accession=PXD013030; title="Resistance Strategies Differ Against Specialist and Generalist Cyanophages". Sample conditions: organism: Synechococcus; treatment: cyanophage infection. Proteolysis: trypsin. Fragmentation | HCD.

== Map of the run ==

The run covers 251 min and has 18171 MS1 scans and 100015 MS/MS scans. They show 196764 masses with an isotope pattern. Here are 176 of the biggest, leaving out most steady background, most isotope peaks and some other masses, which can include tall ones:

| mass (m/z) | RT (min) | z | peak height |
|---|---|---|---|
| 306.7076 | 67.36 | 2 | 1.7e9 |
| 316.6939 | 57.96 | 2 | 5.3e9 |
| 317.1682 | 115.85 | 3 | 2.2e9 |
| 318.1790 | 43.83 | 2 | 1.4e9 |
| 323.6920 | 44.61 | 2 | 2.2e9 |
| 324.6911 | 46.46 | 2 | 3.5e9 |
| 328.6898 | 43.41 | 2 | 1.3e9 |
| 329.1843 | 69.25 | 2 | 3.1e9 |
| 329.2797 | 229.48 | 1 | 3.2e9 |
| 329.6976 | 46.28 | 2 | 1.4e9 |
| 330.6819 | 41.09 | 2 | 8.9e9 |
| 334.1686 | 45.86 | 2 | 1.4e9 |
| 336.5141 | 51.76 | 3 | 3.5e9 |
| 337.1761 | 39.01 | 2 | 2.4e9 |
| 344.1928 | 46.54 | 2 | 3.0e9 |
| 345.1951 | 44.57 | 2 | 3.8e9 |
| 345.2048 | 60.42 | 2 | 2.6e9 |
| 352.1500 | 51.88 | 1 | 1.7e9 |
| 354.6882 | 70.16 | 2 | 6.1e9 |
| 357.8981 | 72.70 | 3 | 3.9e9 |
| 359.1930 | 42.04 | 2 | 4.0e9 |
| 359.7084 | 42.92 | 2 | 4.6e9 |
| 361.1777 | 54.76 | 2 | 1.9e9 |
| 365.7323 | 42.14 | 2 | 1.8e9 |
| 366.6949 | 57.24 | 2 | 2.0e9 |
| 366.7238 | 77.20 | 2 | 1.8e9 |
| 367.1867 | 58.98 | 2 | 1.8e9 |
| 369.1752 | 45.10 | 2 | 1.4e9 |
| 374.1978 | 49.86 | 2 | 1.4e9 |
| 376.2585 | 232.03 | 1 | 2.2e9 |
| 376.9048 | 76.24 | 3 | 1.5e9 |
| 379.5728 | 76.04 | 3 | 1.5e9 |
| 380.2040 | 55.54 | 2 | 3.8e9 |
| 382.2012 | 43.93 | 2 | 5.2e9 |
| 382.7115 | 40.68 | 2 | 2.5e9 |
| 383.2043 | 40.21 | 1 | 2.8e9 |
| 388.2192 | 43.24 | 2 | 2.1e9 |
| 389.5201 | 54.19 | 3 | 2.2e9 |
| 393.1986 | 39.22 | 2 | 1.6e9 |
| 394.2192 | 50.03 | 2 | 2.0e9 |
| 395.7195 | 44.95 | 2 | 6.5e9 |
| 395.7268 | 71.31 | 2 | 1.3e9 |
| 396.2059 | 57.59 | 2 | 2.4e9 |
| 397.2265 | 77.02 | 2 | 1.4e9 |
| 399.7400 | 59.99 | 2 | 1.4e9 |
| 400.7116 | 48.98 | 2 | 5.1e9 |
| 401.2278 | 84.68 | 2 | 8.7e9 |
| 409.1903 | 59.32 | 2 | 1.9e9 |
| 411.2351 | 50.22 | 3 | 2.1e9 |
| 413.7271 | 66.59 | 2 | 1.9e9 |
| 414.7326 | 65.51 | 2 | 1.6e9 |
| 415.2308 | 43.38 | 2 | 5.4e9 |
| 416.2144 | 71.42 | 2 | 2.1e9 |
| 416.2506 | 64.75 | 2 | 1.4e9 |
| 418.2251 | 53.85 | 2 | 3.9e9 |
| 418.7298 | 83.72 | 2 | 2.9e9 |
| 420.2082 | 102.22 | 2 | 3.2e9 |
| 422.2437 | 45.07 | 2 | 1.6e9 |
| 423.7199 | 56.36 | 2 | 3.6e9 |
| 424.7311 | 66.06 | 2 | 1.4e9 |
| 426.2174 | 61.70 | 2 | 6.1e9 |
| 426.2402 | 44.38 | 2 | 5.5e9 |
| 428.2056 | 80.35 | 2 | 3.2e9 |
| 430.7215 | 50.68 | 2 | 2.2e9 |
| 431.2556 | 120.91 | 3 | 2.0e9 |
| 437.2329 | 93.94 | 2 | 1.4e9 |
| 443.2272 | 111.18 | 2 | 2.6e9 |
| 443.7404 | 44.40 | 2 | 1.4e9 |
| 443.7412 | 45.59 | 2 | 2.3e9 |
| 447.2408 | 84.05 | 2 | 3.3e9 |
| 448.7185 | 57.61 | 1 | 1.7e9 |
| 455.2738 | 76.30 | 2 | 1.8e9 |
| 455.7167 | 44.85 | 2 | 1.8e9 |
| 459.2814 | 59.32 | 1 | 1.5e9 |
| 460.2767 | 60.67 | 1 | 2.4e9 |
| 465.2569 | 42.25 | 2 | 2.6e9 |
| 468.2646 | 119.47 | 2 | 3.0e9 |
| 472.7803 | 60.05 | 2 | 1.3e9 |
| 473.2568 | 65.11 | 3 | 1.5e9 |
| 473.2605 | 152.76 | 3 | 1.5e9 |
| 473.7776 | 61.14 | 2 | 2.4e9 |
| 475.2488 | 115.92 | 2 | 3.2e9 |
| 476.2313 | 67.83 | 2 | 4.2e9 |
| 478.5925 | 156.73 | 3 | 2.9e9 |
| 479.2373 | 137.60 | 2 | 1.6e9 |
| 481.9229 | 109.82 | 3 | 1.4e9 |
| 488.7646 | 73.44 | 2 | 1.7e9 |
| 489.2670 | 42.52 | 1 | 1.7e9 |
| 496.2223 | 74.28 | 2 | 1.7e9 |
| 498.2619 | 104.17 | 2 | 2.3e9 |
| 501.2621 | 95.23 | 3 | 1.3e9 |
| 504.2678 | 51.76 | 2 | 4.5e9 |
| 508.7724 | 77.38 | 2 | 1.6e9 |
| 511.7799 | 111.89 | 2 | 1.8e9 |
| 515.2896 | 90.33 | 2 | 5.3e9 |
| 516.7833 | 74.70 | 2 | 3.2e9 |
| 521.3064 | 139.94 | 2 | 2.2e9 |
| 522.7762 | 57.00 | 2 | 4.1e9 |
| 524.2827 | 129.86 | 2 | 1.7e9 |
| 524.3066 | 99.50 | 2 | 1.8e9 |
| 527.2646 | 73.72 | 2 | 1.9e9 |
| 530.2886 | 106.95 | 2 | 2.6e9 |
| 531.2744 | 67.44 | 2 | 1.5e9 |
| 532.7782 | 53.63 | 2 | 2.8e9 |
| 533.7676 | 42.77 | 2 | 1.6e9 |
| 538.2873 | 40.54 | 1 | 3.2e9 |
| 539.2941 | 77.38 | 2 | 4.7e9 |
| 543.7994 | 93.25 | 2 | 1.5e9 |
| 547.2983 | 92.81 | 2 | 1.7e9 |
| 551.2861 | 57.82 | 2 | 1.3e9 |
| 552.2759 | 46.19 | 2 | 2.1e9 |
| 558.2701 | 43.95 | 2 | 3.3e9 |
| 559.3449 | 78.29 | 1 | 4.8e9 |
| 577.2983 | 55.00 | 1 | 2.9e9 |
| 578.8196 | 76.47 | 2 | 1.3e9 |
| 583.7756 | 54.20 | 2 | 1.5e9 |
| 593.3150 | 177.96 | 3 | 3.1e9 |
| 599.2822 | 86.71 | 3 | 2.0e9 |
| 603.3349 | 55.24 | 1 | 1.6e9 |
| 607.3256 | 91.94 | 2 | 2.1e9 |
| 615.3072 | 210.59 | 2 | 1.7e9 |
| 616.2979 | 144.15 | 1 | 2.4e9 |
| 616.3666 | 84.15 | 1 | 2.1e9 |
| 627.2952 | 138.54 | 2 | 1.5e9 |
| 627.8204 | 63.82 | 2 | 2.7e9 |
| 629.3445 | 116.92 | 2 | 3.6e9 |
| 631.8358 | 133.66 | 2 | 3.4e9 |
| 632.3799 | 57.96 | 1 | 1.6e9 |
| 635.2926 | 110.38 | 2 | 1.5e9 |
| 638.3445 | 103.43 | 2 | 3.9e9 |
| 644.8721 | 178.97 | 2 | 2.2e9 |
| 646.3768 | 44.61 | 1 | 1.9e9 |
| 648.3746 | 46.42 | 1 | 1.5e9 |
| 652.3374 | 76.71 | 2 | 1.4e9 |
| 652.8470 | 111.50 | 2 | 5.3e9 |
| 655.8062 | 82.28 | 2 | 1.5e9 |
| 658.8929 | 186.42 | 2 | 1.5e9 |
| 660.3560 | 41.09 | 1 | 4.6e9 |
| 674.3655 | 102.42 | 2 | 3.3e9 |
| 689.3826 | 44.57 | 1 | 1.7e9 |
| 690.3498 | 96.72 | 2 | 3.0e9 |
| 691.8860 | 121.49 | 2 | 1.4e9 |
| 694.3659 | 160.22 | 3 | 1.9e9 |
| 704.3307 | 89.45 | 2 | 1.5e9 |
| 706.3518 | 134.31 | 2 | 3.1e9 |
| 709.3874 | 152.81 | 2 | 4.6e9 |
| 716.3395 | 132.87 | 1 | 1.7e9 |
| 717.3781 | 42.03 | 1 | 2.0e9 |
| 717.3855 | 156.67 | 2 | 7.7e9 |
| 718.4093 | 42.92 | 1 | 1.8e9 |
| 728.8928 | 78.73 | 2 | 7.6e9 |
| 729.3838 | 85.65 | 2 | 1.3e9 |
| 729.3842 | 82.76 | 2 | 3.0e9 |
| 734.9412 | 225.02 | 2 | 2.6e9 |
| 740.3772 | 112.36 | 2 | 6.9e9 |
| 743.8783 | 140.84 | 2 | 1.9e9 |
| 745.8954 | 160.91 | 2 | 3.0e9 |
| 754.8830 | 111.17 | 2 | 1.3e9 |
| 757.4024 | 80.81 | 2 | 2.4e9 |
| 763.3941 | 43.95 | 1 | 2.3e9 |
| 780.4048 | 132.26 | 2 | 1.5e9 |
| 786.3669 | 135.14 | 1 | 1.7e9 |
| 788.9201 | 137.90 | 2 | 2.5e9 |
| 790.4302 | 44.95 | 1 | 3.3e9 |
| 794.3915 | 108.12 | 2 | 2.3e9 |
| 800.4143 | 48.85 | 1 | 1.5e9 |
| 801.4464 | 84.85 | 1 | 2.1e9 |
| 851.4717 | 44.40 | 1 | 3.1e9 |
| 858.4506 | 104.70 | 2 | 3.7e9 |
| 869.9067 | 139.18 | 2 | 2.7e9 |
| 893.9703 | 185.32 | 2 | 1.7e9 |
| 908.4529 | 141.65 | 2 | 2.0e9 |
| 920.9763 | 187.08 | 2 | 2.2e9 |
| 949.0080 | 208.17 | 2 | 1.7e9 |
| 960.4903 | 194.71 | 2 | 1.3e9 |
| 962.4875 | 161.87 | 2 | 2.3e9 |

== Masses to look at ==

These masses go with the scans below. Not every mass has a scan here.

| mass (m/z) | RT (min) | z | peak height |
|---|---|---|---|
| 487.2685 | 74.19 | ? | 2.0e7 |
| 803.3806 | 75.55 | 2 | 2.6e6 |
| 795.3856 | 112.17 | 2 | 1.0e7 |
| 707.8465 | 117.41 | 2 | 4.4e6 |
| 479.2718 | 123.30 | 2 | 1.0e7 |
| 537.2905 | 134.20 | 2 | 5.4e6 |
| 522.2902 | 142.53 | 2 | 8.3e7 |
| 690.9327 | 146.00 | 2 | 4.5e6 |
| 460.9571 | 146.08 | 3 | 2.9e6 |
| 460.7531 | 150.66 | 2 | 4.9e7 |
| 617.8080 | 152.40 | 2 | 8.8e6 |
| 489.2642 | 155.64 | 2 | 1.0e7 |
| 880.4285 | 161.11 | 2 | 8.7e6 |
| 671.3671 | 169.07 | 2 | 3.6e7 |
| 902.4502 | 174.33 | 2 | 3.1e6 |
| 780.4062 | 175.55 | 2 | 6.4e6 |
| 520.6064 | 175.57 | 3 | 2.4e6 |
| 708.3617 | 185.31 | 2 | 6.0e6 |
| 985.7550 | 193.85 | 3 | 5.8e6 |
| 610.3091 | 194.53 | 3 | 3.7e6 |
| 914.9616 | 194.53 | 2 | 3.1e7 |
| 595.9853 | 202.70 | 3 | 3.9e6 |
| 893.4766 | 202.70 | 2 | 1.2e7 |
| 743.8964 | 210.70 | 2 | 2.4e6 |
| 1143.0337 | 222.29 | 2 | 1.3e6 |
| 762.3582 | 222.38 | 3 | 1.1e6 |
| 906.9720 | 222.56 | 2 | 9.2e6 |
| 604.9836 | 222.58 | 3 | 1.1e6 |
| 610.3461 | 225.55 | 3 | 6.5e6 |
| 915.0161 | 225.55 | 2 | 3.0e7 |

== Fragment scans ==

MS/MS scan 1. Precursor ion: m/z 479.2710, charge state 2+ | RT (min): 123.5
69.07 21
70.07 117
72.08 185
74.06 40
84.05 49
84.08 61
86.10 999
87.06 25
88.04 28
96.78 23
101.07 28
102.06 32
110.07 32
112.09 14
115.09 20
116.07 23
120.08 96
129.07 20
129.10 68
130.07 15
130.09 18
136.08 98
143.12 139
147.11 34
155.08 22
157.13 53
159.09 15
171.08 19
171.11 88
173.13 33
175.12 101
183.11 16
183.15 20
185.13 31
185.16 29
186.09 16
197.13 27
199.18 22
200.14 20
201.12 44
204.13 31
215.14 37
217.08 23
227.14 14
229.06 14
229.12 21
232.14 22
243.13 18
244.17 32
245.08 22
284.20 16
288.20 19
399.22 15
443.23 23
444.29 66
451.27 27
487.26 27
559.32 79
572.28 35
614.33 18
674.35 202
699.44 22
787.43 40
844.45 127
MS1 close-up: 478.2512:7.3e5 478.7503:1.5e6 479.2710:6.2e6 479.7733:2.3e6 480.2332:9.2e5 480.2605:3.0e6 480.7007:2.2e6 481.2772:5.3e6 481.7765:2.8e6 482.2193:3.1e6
Proposed peptide: LGIDDGLVR, probability 99%
Peak labels: 72.08 = imm V; 86.10 = imm L/I; 88.04 = imm D; 112.09 = imm R-NH3; 143.12 = a2; 171.11 = b2; 175.12 = y1; 201.12 = ID-CO internal; 229.12 = ID internal; 284.20 = b3; 399.22 = b4; 444.29 = y4; 559.32 = y5; 674.35 = y6; 787.43 = y7; 844.45 = y8

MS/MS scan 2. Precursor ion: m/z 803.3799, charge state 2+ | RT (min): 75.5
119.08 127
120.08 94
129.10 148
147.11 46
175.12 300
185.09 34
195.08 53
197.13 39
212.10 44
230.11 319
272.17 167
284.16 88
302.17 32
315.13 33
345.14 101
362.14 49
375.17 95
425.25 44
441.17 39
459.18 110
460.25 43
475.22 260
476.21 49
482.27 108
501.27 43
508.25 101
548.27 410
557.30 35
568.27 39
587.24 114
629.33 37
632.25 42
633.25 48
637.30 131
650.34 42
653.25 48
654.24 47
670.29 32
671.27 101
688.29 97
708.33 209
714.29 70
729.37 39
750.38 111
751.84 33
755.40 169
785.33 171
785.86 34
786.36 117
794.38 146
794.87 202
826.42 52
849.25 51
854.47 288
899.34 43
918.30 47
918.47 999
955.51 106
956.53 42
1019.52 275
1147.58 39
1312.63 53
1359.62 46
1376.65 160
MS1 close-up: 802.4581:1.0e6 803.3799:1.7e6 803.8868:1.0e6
Proposed peptide: TQDNQTPIAEM[+15.9949]SVR, probability 99%
Peak labels: 175.12 = y1; 212.10 = b2-H2O; 230.11 = b2; 345.14 = b3; 441.17 = b4-H2O; 459.18 = b4; 508.25 = y4; 587.24 = b5; 637.30 = y5; 671.27 = b6-NH3; 688.29 = b6; 708.33 = y6; 794.38 = p-H2O^2; 794.87 = p-NH3^2; 854.47 = y8-CH4SO; 918.47 = y8; 1019.52 = y9; 1147.58 = y10; 1359.62 = y12-NH3; 1376.65 = y12

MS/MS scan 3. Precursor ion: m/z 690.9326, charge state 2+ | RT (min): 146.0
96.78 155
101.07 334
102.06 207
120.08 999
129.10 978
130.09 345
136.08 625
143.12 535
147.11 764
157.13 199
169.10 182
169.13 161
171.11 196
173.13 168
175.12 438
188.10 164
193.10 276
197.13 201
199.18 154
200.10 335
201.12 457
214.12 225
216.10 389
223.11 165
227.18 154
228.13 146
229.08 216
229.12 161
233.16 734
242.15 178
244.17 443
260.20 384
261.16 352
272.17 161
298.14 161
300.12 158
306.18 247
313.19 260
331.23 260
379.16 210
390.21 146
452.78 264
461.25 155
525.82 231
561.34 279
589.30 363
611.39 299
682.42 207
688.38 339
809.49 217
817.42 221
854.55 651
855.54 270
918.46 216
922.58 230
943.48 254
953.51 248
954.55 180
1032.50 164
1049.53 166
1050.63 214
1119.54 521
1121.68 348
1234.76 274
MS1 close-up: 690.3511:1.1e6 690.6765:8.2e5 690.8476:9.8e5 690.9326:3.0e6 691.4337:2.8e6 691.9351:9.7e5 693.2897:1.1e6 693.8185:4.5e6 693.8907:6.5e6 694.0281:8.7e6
Proposed peptide: RLVLEPTLQALK, probability 98%
Peak labels: 101.07 = imm Q; 102.06 = imm E; 129.10 = y1-H2O; 130.09 = y1-NH3; 147.11 = y1; 260.20 = y2; 313.19 = LQA internal; 331.23 = y3; 452.78 = b8-H2O^2; 525.82 = b9^2; 561.34 = b10^2; 611.39 = b5; 682.42 = p-NH3^2; 809.49 = b7; 922.58 = b8; 1050.63 = b9; 1121.68 = b10; 1234.76 = b11
Likely interfering peptide: FLSNTEVQAASGR, charge 2, m/z 690.35; its peaks: 175.12 = y1; 261.16 = b2; 390.21 = y4; 461.25 = y5; 589.30 = y6; 688.38 = y7; 817.42 = y8; 918.46 = y9; 1032.50 = y10; 1119.54 = y11

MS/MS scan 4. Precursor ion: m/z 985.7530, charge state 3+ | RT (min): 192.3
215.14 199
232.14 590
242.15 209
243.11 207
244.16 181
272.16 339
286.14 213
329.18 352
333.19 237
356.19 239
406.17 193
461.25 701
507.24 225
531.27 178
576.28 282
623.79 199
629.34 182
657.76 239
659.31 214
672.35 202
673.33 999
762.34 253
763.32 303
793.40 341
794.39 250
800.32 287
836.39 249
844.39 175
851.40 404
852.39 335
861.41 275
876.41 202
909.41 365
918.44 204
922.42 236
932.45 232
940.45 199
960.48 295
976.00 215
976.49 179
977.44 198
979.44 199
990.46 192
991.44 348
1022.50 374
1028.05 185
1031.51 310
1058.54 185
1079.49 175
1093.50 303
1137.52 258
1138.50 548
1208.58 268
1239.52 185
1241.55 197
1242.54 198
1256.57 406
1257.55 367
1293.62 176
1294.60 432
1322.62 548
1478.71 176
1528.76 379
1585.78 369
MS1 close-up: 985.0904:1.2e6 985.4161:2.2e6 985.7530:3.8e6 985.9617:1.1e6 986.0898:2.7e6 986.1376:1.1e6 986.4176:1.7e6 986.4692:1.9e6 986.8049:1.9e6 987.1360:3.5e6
Proposed peptide: unknown

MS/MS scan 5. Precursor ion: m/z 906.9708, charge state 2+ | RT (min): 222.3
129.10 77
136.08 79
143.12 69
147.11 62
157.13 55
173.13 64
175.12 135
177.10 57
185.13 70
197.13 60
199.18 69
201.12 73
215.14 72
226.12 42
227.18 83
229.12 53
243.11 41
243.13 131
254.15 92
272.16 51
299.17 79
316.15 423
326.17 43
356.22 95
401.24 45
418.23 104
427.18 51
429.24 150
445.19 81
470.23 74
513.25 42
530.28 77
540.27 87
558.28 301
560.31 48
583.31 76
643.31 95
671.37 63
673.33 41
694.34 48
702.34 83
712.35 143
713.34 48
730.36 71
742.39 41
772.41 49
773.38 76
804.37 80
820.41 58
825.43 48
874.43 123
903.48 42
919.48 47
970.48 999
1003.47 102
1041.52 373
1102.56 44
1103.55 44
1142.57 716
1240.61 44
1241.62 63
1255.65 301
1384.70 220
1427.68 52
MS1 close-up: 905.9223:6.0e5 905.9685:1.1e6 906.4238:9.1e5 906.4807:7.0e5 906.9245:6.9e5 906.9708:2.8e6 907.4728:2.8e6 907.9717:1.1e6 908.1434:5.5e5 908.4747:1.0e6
Proposed peptide: SDLLEITAPMVGTFYR, probability 90%
Peak labels: 136.08 = imm Y; 175.12 = y1; 197.13 = IT-H2O internal; 199.18 = LL-CO internal; 201.12 = DL-CO internal; 215.14 = IT internal; 227.18 = LL internal; 229.12 = DL internal; 243.13 = LE internal; 316.15 = b3; 356.22 = LLE internal; 401.24 = a4; 429.24 = b4; 530.28 = a5; 540.27 = b5-H2O; 558.28 = b5; 671.37 = b6; 742.39 = y6; 772.41 = b7; 825.43 = b8-H2O; 970.48 = y8; 1041.52 = y9; 1142.57 = y10; 1255.65 = y11; 1384.70 = y12

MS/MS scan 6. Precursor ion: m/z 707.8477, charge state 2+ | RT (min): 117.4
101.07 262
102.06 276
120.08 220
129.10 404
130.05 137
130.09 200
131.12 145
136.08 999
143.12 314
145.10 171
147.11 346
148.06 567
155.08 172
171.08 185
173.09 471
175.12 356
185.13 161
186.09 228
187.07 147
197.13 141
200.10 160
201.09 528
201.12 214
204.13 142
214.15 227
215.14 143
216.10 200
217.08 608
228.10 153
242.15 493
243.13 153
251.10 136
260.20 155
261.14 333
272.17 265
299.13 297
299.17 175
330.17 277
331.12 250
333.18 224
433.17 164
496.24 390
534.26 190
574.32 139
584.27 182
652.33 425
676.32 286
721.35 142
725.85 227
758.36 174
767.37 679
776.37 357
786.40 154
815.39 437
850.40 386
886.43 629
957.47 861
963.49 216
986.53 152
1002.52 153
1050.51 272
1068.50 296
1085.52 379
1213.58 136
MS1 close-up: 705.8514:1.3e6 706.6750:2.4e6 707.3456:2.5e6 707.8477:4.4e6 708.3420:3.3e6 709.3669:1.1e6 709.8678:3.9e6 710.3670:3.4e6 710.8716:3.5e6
Proposed peptide: TDIQAAYGVYGEK, probability 99%
Peak labels: 101.07 = imm Q; 102.06 = imm E; 129.10 = y1-H2O; 130.09 = y1-NH3; 136.08 = imm Y; 147.11 = y1; 217.08 = b2; 330.17 = b3; 333.18 = y3; 496.24 = y4; 534.26 = y10-H2O^2; 652.33 = y6; 815.39 = y7; 886.43 = y8; 957.47 = y9; 1068.50 = y10-NH3; 1085.52 = y10

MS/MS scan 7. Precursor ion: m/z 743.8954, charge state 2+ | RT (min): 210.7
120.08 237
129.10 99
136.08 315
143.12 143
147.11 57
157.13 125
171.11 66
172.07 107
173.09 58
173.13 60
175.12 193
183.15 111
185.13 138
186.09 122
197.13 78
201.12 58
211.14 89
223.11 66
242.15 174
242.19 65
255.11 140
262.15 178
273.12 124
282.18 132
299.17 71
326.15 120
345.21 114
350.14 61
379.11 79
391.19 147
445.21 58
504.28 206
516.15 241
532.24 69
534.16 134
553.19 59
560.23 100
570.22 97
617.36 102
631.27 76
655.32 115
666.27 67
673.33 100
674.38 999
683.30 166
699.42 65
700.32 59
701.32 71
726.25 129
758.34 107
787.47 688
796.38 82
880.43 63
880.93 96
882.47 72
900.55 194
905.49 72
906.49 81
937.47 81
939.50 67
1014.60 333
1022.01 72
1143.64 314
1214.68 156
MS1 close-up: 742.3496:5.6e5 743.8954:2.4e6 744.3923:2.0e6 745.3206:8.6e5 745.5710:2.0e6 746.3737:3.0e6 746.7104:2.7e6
Proposed peptide: [+57.0215]-QSLDQAVALLESR, probability 90%
Peak labels: 175.12 = y1; 186.09 = b1; 242.15 = AVA internal; 255.11 = b2-H2O; 262.15 = y2; 273.12 = b2; 299.17 = QAV internal; 391.19 = y3; 504.28 = y4; 617.36 = y5; 683.30 = b6-NH3; 700.32 = b6; 787.47 = y7; 1214.68 = y11

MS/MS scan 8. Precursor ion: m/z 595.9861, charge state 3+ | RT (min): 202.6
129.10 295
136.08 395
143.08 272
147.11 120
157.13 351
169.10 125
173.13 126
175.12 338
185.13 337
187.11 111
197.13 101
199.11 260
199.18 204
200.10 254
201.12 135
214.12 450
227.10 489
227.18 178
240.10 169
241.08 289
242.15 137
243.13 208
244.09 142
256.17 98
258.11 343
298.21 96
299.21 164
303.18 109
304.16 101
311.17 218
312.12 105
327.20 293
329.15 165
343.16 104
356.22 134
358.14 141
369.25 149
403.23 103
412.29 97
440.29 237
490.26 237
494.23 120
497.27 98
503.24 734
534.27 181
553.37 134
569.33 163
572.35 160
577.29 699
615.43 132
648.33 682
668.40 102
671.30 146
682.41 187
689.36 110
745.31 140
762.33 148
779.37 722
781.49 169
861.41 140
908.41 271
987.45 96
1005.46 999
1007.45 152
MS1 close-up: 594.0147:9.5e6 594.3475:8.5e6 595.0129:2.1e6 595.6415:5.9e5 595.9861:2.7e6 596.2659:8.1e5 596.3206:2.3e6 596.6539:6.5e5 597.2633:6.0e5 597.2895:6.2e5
Proposed peptide: AAALLLEVPEMASSVER, probability 99%
Peak labels: 143.08 = b2; 157.13 = AL-CO internal; 169.10 = SV-H2O internal; 175.12 = y1; 185.13 = AL internal; 187.11 = SV internal; 197.13 = VP internal; 199.11 = PE-CO internal; 199.18 = LL-CO internal; 214.12 = b3; 227.10 = PE internal; 227.18 = LL internal; 243.13 = LE internal; 256.17 = AAL internal; 298.21 = ALL internal; 299.21 = a4; 304.16 = y2; 327.20 = b4; 358.14 = PEM internal; 369.25 = AALL internal; 403.23 = y3; 412.29 = a5; 440.29 = b5; 490.26 = y4; 494.23 = y9-H2O^2; 503.24 = y9^2; 553.37 = b6; 577.29 = y5; 648.33 = y6; 682.41 = b7; 779.37 = y7; 781.49 = b8; 908.41 = y8; 987.45 = y9-H2O; 1005.46 = y9

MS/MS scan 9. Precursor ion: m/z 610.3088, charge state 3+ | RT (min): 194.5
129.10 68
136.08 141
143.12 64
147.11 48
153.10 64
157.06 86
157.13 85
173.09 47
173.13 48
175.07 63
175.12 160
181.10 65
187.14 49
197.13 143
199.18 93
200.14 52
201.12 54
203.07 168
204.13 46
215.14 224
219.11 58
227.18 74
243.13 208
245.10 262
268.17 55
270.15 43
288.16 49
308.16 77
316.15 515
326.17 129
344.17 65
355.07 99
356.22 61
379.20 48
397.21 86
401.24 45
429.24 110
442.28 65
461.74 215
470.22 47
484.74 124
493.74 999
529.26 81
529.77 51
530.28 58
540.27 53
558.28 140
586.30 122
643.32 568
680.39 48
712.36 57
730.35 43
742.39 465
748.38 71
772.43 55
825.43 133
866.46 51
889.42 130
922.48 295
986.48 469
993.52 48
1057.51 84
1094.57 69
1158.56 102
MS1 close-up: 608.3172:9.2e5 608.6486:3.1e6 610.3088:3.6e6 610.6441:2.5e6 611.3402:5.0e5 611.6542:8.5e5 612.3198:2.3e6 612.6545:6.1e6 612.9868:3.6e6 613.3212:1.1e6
Relative to scan 5, this peptide measures about 15.98 Da heavier. Shared peaks include scan 5's b3, b4, b5, y1 and y6. Moved by the same mass: that scan's y8 to 986.48, y9 to 1057.51, y10 to 1158.56.
Proposed peptide: SDLLEITAPM[+15.9949]VGTFYR, probability 99%
Peak labels: 136.08 = imm Y; 173.09 = TA internal; 175.07 = a2; 175.12 = y1; 187.14 = IT-CO internal; 197.13 = IT-H2O internal; 199.18 = LL-CO internal; 203.07 = b2; 215.14 = IT internal; 227.18 = LL internal; 243.13 = LE internal; 245.10 = PM[+15.9949] internal; 270.15 = TAP internal; 288.16 = a3; 316.15 = b3; 344.17 = PM[+15.9949]V internal; 356.22 = LLE internal; 401.24 = a4; 429.24 = b4; 461.74 = y8-CH4SO^2; 484.74 = y8-H2O^2; 493.74 = y8^2; 529.26 = y9^2; 530.28 = a5; 540.27 = b5-H2O; 558.28 = b5; 586.30 = y4; 643.32 = y5; 742.39 = y6; 748.38 = y13-H2O^2; 825.43 = b8-H2O; 889.42 = y7; 922.48 = y8-CH4SO; 986.48 = y8; 993.52 = y9-CH4SO; 1057.51 = y9; 1094.57 = y10-CH4SO; 1158.56 = y10

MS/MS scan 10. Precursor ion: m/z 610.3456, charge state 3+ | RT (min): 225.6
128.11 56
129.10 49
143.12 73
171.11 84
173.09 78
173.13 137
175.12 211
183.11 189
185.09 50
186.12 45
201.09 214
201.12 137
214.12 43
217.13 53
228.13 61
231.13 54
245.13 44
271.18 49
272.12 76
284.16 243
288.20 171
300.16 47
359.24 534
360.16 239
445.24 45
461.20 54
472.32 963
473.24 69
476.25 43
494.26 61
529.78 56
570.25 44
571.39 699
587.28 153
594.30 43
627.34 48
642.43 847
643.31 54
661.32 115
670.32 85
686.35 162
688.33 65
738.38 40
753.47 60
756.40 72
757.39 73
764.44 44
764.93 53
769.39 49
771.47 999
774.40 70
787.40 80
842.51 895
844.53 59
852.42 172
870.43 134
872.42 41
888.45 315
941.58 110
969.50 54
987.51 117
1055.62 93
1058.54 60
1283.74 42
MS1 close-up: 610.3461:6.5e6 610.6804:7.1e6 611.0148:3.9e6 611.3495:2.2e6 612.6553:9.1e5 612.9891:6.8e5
Proposed peptide: VTTPFDLNVAEAVLALR, probability 99%
Peak labels: 143.12 = VA-CO internal; 171.11 = VA internal; 173.09 = AE-CO internal; 173.13 = a2; 175.12 = y1; 183.11 = b2-H2O; 186.12 = NV-CO internal; 201.09 = AE internal; 201.12 = b2; 214.12 = NV internal; 217.13 = PF-CO internal; 228.13 = LN internal; 245.13 = PF internal; 271.18 = y2-NH3; 272.12 = AEA internal; 284.16 = b3-H2O; 288.20 = y2; 300.16 = TTP internal; 359.24 = y3; 360.16 = PFD internal; 461.20 = TPFD internal; 472.32 = y4; 473.24 = PFDL internal; 571.39 = y5; 587.28 = PFDLN internal; 642.43 = y6; 643.31 = b6-H2O; 661.32 = b6; 686.35 = PFDLNV internal; 753.47 = y7-H2O; 756.40 = b7-H2O; 764.44 = y14^2; 771.47 = y7; 774.40 = b7; 842.51 = y8; 870.43 = b8-H2O; 888.45 = b8; 941.58 = y9; 969.50 = b9-H2O; 987.51 = b9; 1055.62 = y10; 1058.54 = b10; 1283.74 = y12

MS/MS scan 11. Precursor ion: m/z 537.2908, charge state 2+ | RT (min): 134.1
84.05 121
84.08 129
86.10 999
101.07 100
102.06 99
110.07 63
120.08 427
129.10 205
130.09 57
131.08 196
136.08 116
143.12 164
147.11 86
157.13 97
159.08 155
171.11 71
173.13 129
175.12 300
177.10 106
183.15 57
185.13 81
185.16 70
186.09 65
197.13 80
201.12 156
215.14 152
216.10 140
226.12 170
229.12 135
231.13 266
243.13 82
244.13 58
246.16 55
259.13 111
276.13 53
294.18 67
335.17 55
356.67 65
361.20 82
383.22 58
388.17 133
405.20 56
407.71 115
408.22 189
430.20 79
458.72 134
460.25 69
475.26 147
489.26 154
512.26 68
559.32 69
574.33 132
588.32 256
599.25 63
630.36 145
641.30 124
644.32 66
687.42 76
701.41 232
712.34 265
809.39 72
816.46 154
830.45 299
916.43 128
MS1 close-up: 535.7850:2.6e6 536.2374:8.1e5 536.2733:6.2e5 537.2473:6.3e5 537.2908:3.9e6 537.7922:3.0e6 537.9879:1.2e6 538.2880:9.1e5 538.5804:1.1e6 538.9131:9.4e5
Proposed peptide: GSVELVQWR, probability 99%
Peak labels: 84.05 = imm E-H2O; 86.10 = imm L/I; 101.07 = imm Q; 102.06 = imm E; 175.12 = y1; 226.12 = b3-H2O; 244.13 = b3; 361.20 = y2; 489.26 = y3; 588.32 = y4; 701.41 = y5; 830.45 = y6

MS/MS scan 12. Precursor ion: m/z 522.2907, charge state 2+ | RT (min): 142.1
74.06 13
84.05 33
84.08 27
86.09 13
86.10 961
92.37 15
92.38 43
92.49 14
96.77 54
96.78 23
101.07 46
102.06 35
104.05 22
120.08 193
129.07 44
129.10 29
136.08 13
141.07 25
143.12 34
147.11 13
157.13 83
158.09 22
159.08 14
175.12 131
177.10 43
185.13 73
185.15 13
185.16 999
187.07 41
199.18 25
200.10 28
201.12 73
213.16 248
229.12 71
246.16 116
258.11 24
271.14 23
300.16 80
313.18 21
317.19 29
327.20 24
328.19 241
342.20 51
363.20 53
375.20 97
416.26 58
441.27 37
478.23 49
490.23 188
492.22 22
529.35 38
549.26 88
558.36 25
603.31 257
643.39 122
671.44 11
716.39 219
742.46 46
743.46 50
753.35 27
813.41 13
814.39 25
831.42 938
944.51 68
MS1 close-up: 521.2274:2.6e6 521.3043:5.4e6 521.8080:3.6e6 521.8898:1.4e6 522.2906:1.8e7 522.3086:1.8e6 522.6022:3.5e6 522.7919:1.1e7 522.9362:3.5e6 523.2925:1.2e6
Proposed peptide: VIDLLDEAR, probability 99%
Peak labels: 84.05 = imm E-H2O; 86.10 = imm L/I; 102.06 = imm E; 158.09 = y1-NH3; 175.12 = y1; 185.16 = a2; 201.12 = ID-CO internal; 213.16 = b2; 229.12 = ID internal; 246.16 = y2; 328.19 = b3; 342.20 = IDL internal; 375.20 = y3; 441.27 = b4; 490.23 = y4; 603.31 = y5; 716.39 = y6; 813.41 = y7-H2O; 814.39 = y7-NH3; 831.42 = y7; 944.51 = y8

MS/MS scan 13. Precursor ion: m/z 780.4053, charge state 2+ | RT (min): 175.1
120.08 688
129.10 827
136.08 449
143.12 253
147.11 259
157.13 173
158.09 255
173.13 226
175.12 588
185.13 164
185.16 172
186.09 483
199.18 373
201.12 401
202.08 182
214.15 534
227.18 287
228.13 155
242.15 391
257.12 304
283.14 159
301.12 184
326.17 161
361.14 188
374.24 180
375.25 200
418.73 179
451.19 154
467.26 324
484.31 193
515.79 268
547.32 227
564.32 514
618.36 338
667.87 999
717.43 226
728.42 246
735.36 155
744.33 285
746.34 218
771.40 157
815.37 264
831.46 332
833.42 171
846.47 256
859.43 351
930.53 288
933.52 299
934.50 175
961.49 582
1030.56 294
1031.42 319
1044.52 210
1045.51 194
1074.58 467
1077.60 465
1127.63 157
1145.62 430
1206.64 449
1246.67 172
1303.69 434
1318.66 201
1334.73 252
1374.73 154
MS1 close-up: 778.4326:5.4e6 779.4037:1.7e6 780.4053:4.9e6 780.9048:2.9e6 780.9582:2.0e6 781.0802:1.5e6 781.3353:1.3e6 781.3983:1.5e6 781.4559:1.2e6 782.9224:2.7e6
Proposed peptide: NAAGTALDEVAGTLTR, probability 99%
Peak labels: 158.09 = a2; 175.12 = y1; 186.09 = b2; 228.13 = VAG internal; 257.12 = b3; 547.32 = y5; 618.36 = y6; 717.43 = y7; 771.40 = p-H2O^2; 846.47 = y8; 961.49 = y9; 1074.58 = y10; 1145.62 = y11; 1246.67 = y12; 1303.69 = y13; 1374.73 = y14

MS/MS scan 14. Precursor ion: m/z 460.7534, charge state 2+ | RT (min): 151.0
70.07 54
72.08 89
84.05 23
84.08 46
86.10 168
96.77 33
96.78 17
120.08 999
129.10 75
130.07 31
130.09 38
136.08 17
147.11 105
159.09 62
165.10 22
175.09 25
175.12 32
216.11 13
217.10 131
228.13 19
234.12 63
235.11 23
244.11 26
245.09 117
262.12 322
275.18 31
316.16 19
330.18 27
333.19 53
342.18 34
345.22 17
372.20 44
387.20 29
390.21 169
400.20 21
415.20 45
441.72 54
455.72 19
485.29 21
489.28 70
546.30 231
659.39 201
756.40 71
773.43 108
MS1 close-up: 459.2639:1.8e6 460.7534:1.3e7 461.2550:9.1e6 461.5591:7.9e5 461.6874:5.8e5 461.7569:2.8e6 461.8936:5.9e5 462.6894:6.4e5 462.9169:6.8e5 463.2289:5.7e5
Proposed peptide: FNLGVGWK, probability 99%
Peak labels: 72.08 = imm V; 84.08 = imm K-NH3; 86.10 = imm L/I; 120.08 = imm F; 129.10 = y1-H2O; 130.09 = y1-NH3; 147.11 = y1; 159.09 = imm W; 228.13 = NL internal; 234.12 = a2; 244.11 = b2-H2O; 245.09 = b2-NH3; 262.12 = b2; 316.16 = y2-NH3; 333.19 = y2; 372.20 = y3-H2O; 390.21 = y3; 400.20 = GVGW internal; 415.20 = b4-NH3; 489.28 = y4; 546.30 = y5; 659.39 = y6; 756.40 = y7-NH3; 773.43 = y7

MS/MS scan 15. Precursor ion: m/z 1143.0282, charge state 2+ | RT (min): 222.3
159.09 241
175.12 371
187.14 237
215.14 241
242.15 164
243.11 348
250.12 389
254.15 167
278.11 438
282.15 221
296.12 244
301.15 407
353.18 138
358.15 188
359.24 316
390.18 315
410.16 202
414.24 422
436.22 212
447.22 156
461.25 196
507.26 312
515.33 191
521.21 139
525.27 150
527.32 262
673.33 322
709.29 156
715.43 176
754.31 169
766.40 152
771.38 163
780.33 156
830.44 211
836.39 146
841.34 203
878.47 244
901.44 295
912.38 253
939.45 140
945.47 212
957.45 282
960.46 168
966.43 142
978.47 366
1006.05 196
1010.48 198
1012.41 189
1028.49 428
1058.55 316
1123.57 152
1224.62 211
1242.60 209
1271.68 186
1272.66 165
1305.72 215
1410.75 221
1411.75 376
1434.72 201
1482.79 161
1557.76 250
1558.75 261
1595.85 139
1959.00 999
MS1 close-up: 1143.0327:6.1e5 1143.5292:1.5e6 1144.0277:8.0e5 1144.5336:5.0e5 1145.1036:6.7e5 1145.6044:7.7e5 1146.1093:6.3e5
Proposed peptide: TAQLLEDGEALTMASTGWNYGG, probability 99%
Peak labels: 159.09 = imm W; 278.11 = y3-H2O; 296.12 = y3; 301.15 = b3; 358.15 = GWN internal; 410.16 = y4; 414.24 = b4; 521.21 = GWNY internal; 527.32 = b5; 754.31 = y7; 771.38 = b7; 841.34 = y8; 912.38 = y9; 939.45 = b9-H2O; 957.45 = b9; 1010.48 = b10-H2O; 1028.49 = b10; 1123.57 = b11-H2O; 1224.62 = b12-H2O; 1242.60 = b12

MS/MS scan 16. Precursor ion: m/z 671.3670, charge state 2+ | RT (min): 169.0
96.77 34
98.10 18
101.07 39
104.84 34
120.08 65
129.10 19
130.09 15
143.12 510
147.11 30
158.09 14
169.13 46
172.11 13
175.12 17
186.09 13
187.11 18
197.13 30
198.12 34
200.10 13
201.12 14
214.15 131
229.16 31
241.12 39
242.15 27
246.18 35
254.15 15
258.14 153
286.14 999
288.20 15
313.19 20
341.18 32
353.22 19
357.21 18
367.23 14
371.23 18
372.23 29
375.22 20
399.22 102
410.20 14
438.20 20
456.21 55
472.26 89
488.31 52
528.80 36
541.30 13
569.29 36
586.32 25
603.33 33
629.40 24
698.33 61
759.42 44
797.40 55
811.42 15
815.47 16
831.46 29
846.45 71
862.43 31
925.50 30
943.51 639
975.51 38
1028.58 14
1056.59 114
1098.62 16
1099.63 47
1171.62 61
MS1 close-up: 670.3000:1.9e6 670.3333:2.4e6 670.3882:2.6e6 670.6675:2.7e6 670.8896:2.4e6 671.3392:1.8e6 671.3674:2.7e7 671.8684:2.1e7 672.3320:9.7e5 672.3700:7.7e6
Proposed peptide: [+57.0215]-LDLPSGVDIEVK, probability 85%
Peak labels: 129.10 = y1-H2O; 130.09 = y1-NH3; 143.12 = a1; 147.11 = y1; 229.16 = y2-NH3; 246.18 = y2; 258.14 = a2; 286.14 = b2; 341.18 = PSGV internal; 357.21 = y3-H2O; 371.23 = a3; 375.22 = y3; 399.22 = b3; 456.21 = PSGVD internal; 472.26 = y9^2; 488.31 = y4; 528.80 = y10^2; 569.29 = PSGVDI internal; 586.32 = y11^2; 603.33 = y5; 759.42 = y7; 846.45 = y8; 925.50 = y9-H2O; 943.51 = y9; 1056.59 = y10; 1171.62 = y11

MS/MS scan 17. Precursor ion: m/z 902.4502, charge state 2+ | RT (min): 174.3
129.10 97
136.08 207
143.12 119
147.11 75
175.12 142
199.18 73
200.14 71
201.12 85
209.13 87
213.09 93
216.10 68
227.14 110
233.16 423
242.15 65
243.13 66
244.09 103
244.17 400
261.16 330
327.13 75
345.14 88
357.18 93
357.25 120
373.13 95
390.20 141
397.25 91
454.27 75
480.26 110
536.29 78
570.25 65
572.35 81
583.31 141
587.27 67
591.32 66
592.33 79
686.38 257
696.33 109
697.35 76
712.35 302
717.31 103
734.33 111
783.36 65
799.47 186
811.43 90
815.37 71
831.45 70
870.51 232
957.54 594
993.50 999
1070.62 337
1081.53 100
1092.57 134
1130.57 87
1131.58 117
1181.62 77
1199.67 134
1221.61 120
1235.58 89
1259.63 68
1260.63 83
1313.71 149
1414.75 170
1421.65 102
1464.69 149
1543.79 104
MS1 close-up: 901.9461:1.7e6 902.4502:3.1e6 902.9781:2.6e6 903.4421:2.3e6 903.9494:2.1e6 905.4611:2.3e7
Proposed peptide: GLADWEAQEADLQLSR as its M+2 isotope, probability 50%; SLPRNGSREEVFEAGR, probability 10%
More than one sequence is compatible with the scan.
Peak labels, assuming the first: 143.12 = a2; 175.12 = y1; 242.15 = b3; 357.18 = b4; 1130.57 = y10; 1131.58 = y10+i; 1259.63 = y11; 1260.63 = y11+i

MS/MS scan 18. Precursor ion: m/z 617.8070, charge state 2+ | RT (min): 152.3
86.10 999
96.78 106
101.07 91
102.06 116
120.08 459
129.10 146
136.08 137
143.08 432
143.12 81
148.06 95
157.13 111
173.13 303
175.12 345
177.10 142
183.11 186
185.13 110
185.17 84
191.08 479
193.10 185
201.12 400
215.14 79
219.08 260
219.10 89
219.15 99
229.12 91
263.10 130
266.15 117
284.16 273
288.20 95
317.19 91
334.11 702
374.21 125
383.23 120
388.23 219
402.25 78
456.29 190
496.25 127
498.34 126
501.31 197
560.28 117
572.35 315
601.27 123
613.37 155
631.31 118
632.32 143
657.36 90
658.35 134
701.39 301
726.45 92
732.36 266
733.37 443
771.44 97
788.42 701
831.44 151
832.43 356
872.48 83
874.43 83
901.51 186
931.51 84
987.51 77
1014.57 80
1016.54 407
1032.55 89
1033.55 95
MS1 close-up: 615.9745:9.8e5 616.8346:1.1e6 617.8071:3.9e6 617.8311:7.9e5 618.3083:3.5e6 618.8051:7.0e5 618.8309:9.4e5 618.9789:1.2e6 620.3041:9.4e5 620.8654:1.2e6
Proposed peptide: SMDLSEAIAAAR, probability 99%
Peak labels: 86.10 = imm L/I; 102.06 = imm E; 143.08 = AA internal; 157.13 = AI-CO internal; 173.13 = LS-CO internal; 175.12 = y1; 183.11 = LS-H2O internal; 185.13 = AI internal; 191.08 = a2; 201.12 = LS internal; 219.08 = b2; 229.12 = DL internal; 317.19 = y3; 334.11 = b3; 388.23 = y4; 501.31 = y5; 572.35 = y6; 701.39 = y7; 788.42 = y8; 901.51 = y9; 1016.54 = y10

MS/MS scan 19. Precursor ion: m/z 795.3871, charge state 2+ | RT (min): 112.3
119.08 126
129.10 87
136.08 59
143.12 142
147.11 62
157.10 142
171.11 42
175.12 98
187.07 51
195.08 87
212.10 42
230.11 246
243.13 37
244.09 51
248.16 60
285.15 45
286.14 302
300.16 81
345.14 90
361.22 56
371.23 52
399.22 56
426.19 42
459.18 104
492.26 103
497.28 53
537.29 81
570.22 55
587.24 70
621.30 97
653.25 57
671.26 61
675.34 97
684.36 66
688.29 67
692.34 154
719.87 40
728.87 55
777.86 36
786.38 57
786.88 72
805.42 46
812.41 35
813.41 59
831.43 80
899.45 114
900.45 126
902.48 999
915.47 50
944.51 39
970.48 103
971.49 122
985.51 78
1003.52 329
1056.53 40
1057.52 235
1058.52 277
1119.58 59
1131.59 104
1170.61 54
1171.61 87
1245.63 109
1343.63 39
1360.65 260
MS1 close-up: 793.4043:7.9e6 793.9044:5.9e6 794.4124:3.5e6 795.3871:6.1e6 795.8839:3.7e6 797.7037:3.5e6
Compared with scan 2, the neutral mass is about 15.99 Da lighter. Shared peaks include that scan's b2, b3, b4, b5, b6 and y1. Shifted by that mass: scan 2's y4 to 492.26, y5 to 621.30, y6 to 692.34, y8 to 902.48, y9 to 1003.52.
Proposed peptide: TQDNQTPIAEMSVR, probability 99%
Peak labels: 175.12 = y1; 212.10 = b2-H2O; 230.11 = b2; 244.09 = QD internal; 345.14 = b3; 361.22 = y3; 459.18 = b4; 492.26 = y4; 570.22 = b5-NH3; 587.24 = b5; 621.30 = y5; 671.26 = b6-NH3; 688.29 = b6; 692.34 = y6; 786.38 = p-H2O^2; 786.88 = p-H2O^2+i; 805.42 = y7; 902.48 = y8; 985.51 = y9-H2O; 1003.52 = y9; 1131.59 = y10; 1245.63 = y11; 1343.63 = y12-NH3; 1360.65 = y12

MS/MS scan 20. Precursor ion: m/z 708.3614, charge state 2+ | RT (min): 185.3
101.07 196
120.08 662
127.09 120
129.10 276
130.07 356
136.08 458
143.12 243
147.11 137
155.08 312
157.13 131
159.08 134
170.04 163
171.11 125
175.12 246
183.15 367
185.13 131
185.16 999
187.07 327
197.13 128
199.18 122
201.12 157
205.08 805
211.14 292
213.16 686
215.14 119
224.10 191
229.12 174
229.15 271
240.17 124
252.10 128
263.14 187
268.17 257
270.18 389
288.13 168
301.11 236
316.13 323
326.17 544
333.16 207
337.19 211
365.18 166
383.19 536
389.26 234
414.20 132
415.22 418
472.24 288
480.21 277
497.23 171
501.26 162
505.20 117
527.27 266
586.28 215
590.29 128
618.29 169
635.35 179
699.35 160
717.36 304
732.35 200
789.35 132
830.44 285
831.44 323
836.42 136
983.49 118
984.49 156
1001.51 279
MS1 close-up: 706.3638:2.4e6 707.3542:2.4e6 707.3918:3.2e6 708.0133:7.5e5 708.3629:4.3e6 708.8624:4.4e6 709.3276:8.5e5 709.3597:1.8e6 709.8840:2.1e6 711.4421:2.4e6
Proposed peptide: VIGFN[+0.9840]GQINGPLDA, probability 90%
Peak labels: 101.07 = imm Q; 120.08 = imm F; 185.16 = a2; 187.07 = y2-H2O; 205.08 = y2; 213.16 = b2; 268.17 = GPL internal; 270.18 = b3; 301.11 = N[+0.9840]GQ internal; 326.17 = PLD internal; 383.19 = GPLD internal; 414.20 = N[+0.9840]GQI internal; 415.22 = y4; 472.24 = y5; 586.28 = y6; 717.36 = b7; 830.44 = b8; 983.49 = b10-H2O; 984.49 = b10-NH3; 1001.51 = b10

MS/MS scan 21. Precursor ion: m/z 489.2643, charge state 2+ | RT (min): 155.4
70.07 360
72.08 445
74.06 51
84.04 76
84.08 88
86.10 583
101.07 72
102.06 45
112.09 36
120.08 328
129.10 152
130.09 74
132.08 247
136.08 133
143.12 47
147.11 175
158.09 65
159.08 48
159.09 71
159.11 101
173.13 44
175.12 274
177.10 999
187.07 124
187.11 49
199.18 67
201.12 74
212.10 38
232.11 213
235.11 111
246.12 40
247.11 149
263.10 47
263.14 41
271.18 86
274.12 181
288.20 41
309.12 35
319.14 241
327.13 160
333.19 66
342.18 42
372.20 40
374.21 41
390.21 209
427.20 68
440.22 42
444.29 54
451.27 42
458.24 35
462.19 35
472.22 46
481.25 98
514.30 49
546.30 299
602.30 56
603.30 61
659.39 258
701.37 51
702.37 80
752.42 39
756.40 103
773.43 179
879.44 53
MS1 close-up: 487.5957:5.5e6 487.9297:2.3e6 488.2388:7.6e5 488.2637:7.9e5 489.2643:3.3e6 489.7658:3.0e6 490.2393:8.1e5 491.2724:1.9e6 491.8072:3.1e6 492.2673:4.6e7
Against scan 14, the neutral mass is about 57.02 Da heavier. Recurring here: scan 14's y1, y2, y3, y5, y6 and y7. Shifted by that mass: that scan's b2 to 319.14.
Proposed peptide: [+57.0215]-FNLGVGWK, probability 90%
Peak labels: 72.08 = imm V; 84.08 = imm K-NH3; 86.10 = imm L/I; 120.08 = imm F; 129.10 = y1-H2O; 130.09 = y1-NH3; 147.11 = y1; 159.09 = imm W; 177.10 = a1; 319.14 = b2; 333.19 = y2; 372.20 = y3-H2O; 390.21 = y3; 472.22 = b4-NH3; 546.30 = y5; 659.39 = y6; 756.40 = y7-NH3; 773.43 = y7

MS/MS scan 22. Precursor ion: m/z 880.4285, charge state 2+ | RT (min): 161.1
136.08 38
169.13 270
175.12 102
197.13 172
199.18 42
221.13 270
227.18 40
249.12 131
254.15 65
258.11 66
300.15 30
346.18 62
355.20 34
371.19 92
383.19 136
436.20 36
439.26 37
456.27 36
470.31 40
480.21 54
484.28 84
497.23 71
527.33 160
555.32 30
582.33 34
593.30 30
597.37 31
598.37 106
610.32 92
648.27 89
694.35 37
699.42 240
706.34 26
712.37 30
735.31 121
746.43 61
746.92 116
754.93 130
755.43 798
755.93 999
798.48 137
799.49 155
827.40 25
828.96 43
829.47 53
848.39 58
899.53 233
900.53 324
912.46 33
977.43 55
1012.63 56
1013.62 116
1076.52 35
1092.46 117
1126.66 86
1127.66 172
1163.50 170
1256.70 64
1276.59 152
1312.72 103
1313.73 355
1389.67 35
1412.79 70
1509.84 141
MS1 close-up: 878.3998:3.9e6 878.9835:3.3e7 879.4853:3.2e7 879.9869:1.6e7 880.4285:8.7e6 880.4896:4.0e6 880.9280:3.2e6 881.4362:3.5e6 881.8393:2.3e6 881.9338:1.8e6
Proposed peptide: AGELLLADEISPDTC[+57.0215]R, probability 99%
Peak labels: 175.12 = y1; 258.11 = b3; 371.19 = b4; 436.20 = y3; 484.28 = b5; 648.27 = y5; 735.31 = y6; 848.39 = y7; 912.46 = b9; 977.43 = y8; 1092.46 = y9; 1163.50 = y10; 1276.59 = y11; 1389.67 = y12

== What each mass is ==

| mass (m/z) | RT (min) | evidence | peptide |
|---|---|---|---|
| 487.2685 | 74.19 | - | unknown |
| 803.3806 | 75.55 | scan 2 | TQDNQTPIAEM[+15.9949]SVR |
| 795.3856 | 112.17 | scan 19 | TQDNQTPIAEMSVR |
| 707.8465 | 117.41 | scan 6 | TDIQAAYGVYGEK |
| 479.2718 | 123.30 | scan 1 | LGIDDGLVR |
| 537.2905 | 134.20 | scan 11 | GSVELVQWR |
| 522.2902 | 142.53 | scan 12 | VIDLLDEAR |
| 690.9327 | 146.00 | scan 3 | RLVLEPTLQALK |
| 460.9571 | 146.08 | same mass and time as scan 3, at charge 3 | RLVLEPTLQALK |
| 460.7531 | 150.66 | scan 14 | FNLGVGWK |
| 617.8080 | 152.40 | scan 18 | SMDLSEAIAAAR |
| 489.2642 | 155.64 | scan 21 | [+57.0215]-FNLGVGWK |
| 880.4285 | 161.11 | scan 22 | AGELLLADEISPDTC[+57.0215]R |
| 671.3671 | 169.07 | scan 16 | [+57.0215]-LDLPSGVDIEVK |
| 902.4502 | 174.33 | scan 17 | GLADWEAQEADLQLSR as its M+2 isotope (uncertain) |
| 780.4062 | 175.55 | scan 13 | NAAGTALDEVAGTLTR |
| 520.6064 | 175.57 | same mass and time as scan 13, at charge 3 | NAAGTALDEVAGTLTR |
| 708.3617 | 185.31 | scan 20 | VIGFN[+0.9840]GQINGPLDA |
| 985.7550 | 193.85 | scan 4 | unknown |
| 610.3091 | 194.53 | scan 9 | SDLLEITAPM[+15.9949]VGTFYR |
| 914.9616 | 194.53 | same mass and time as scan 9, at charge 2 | SDLLEITAPM[+15.9949]VGTFYR |
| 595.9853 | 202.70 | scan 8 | AAALLLEVPEMASSVER |
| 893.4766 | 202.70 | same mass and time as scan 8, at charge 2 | AAALLLEVPEMASSVER |
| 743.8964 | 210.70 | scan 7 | [+57.0215]-QSLDQAVALLESR |
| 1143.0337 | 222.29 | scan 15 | TAQLLEDGEALTMASTGWNYGG |
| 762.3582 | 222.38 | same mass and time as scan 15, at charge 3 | TAQLLEDGEALTMASTGWNYGG |
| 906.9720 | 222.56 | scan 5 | SDLLEITAPMVGTFYR |
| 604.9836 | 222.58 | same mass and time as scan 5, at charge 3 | SDLLEITAPMVGTFYR |
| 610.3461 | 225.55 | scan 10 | VTTPFDLNVAEAVLALR |
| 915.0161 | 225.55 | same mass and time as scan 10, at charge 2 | VTTPFDLNVAEAVLALR |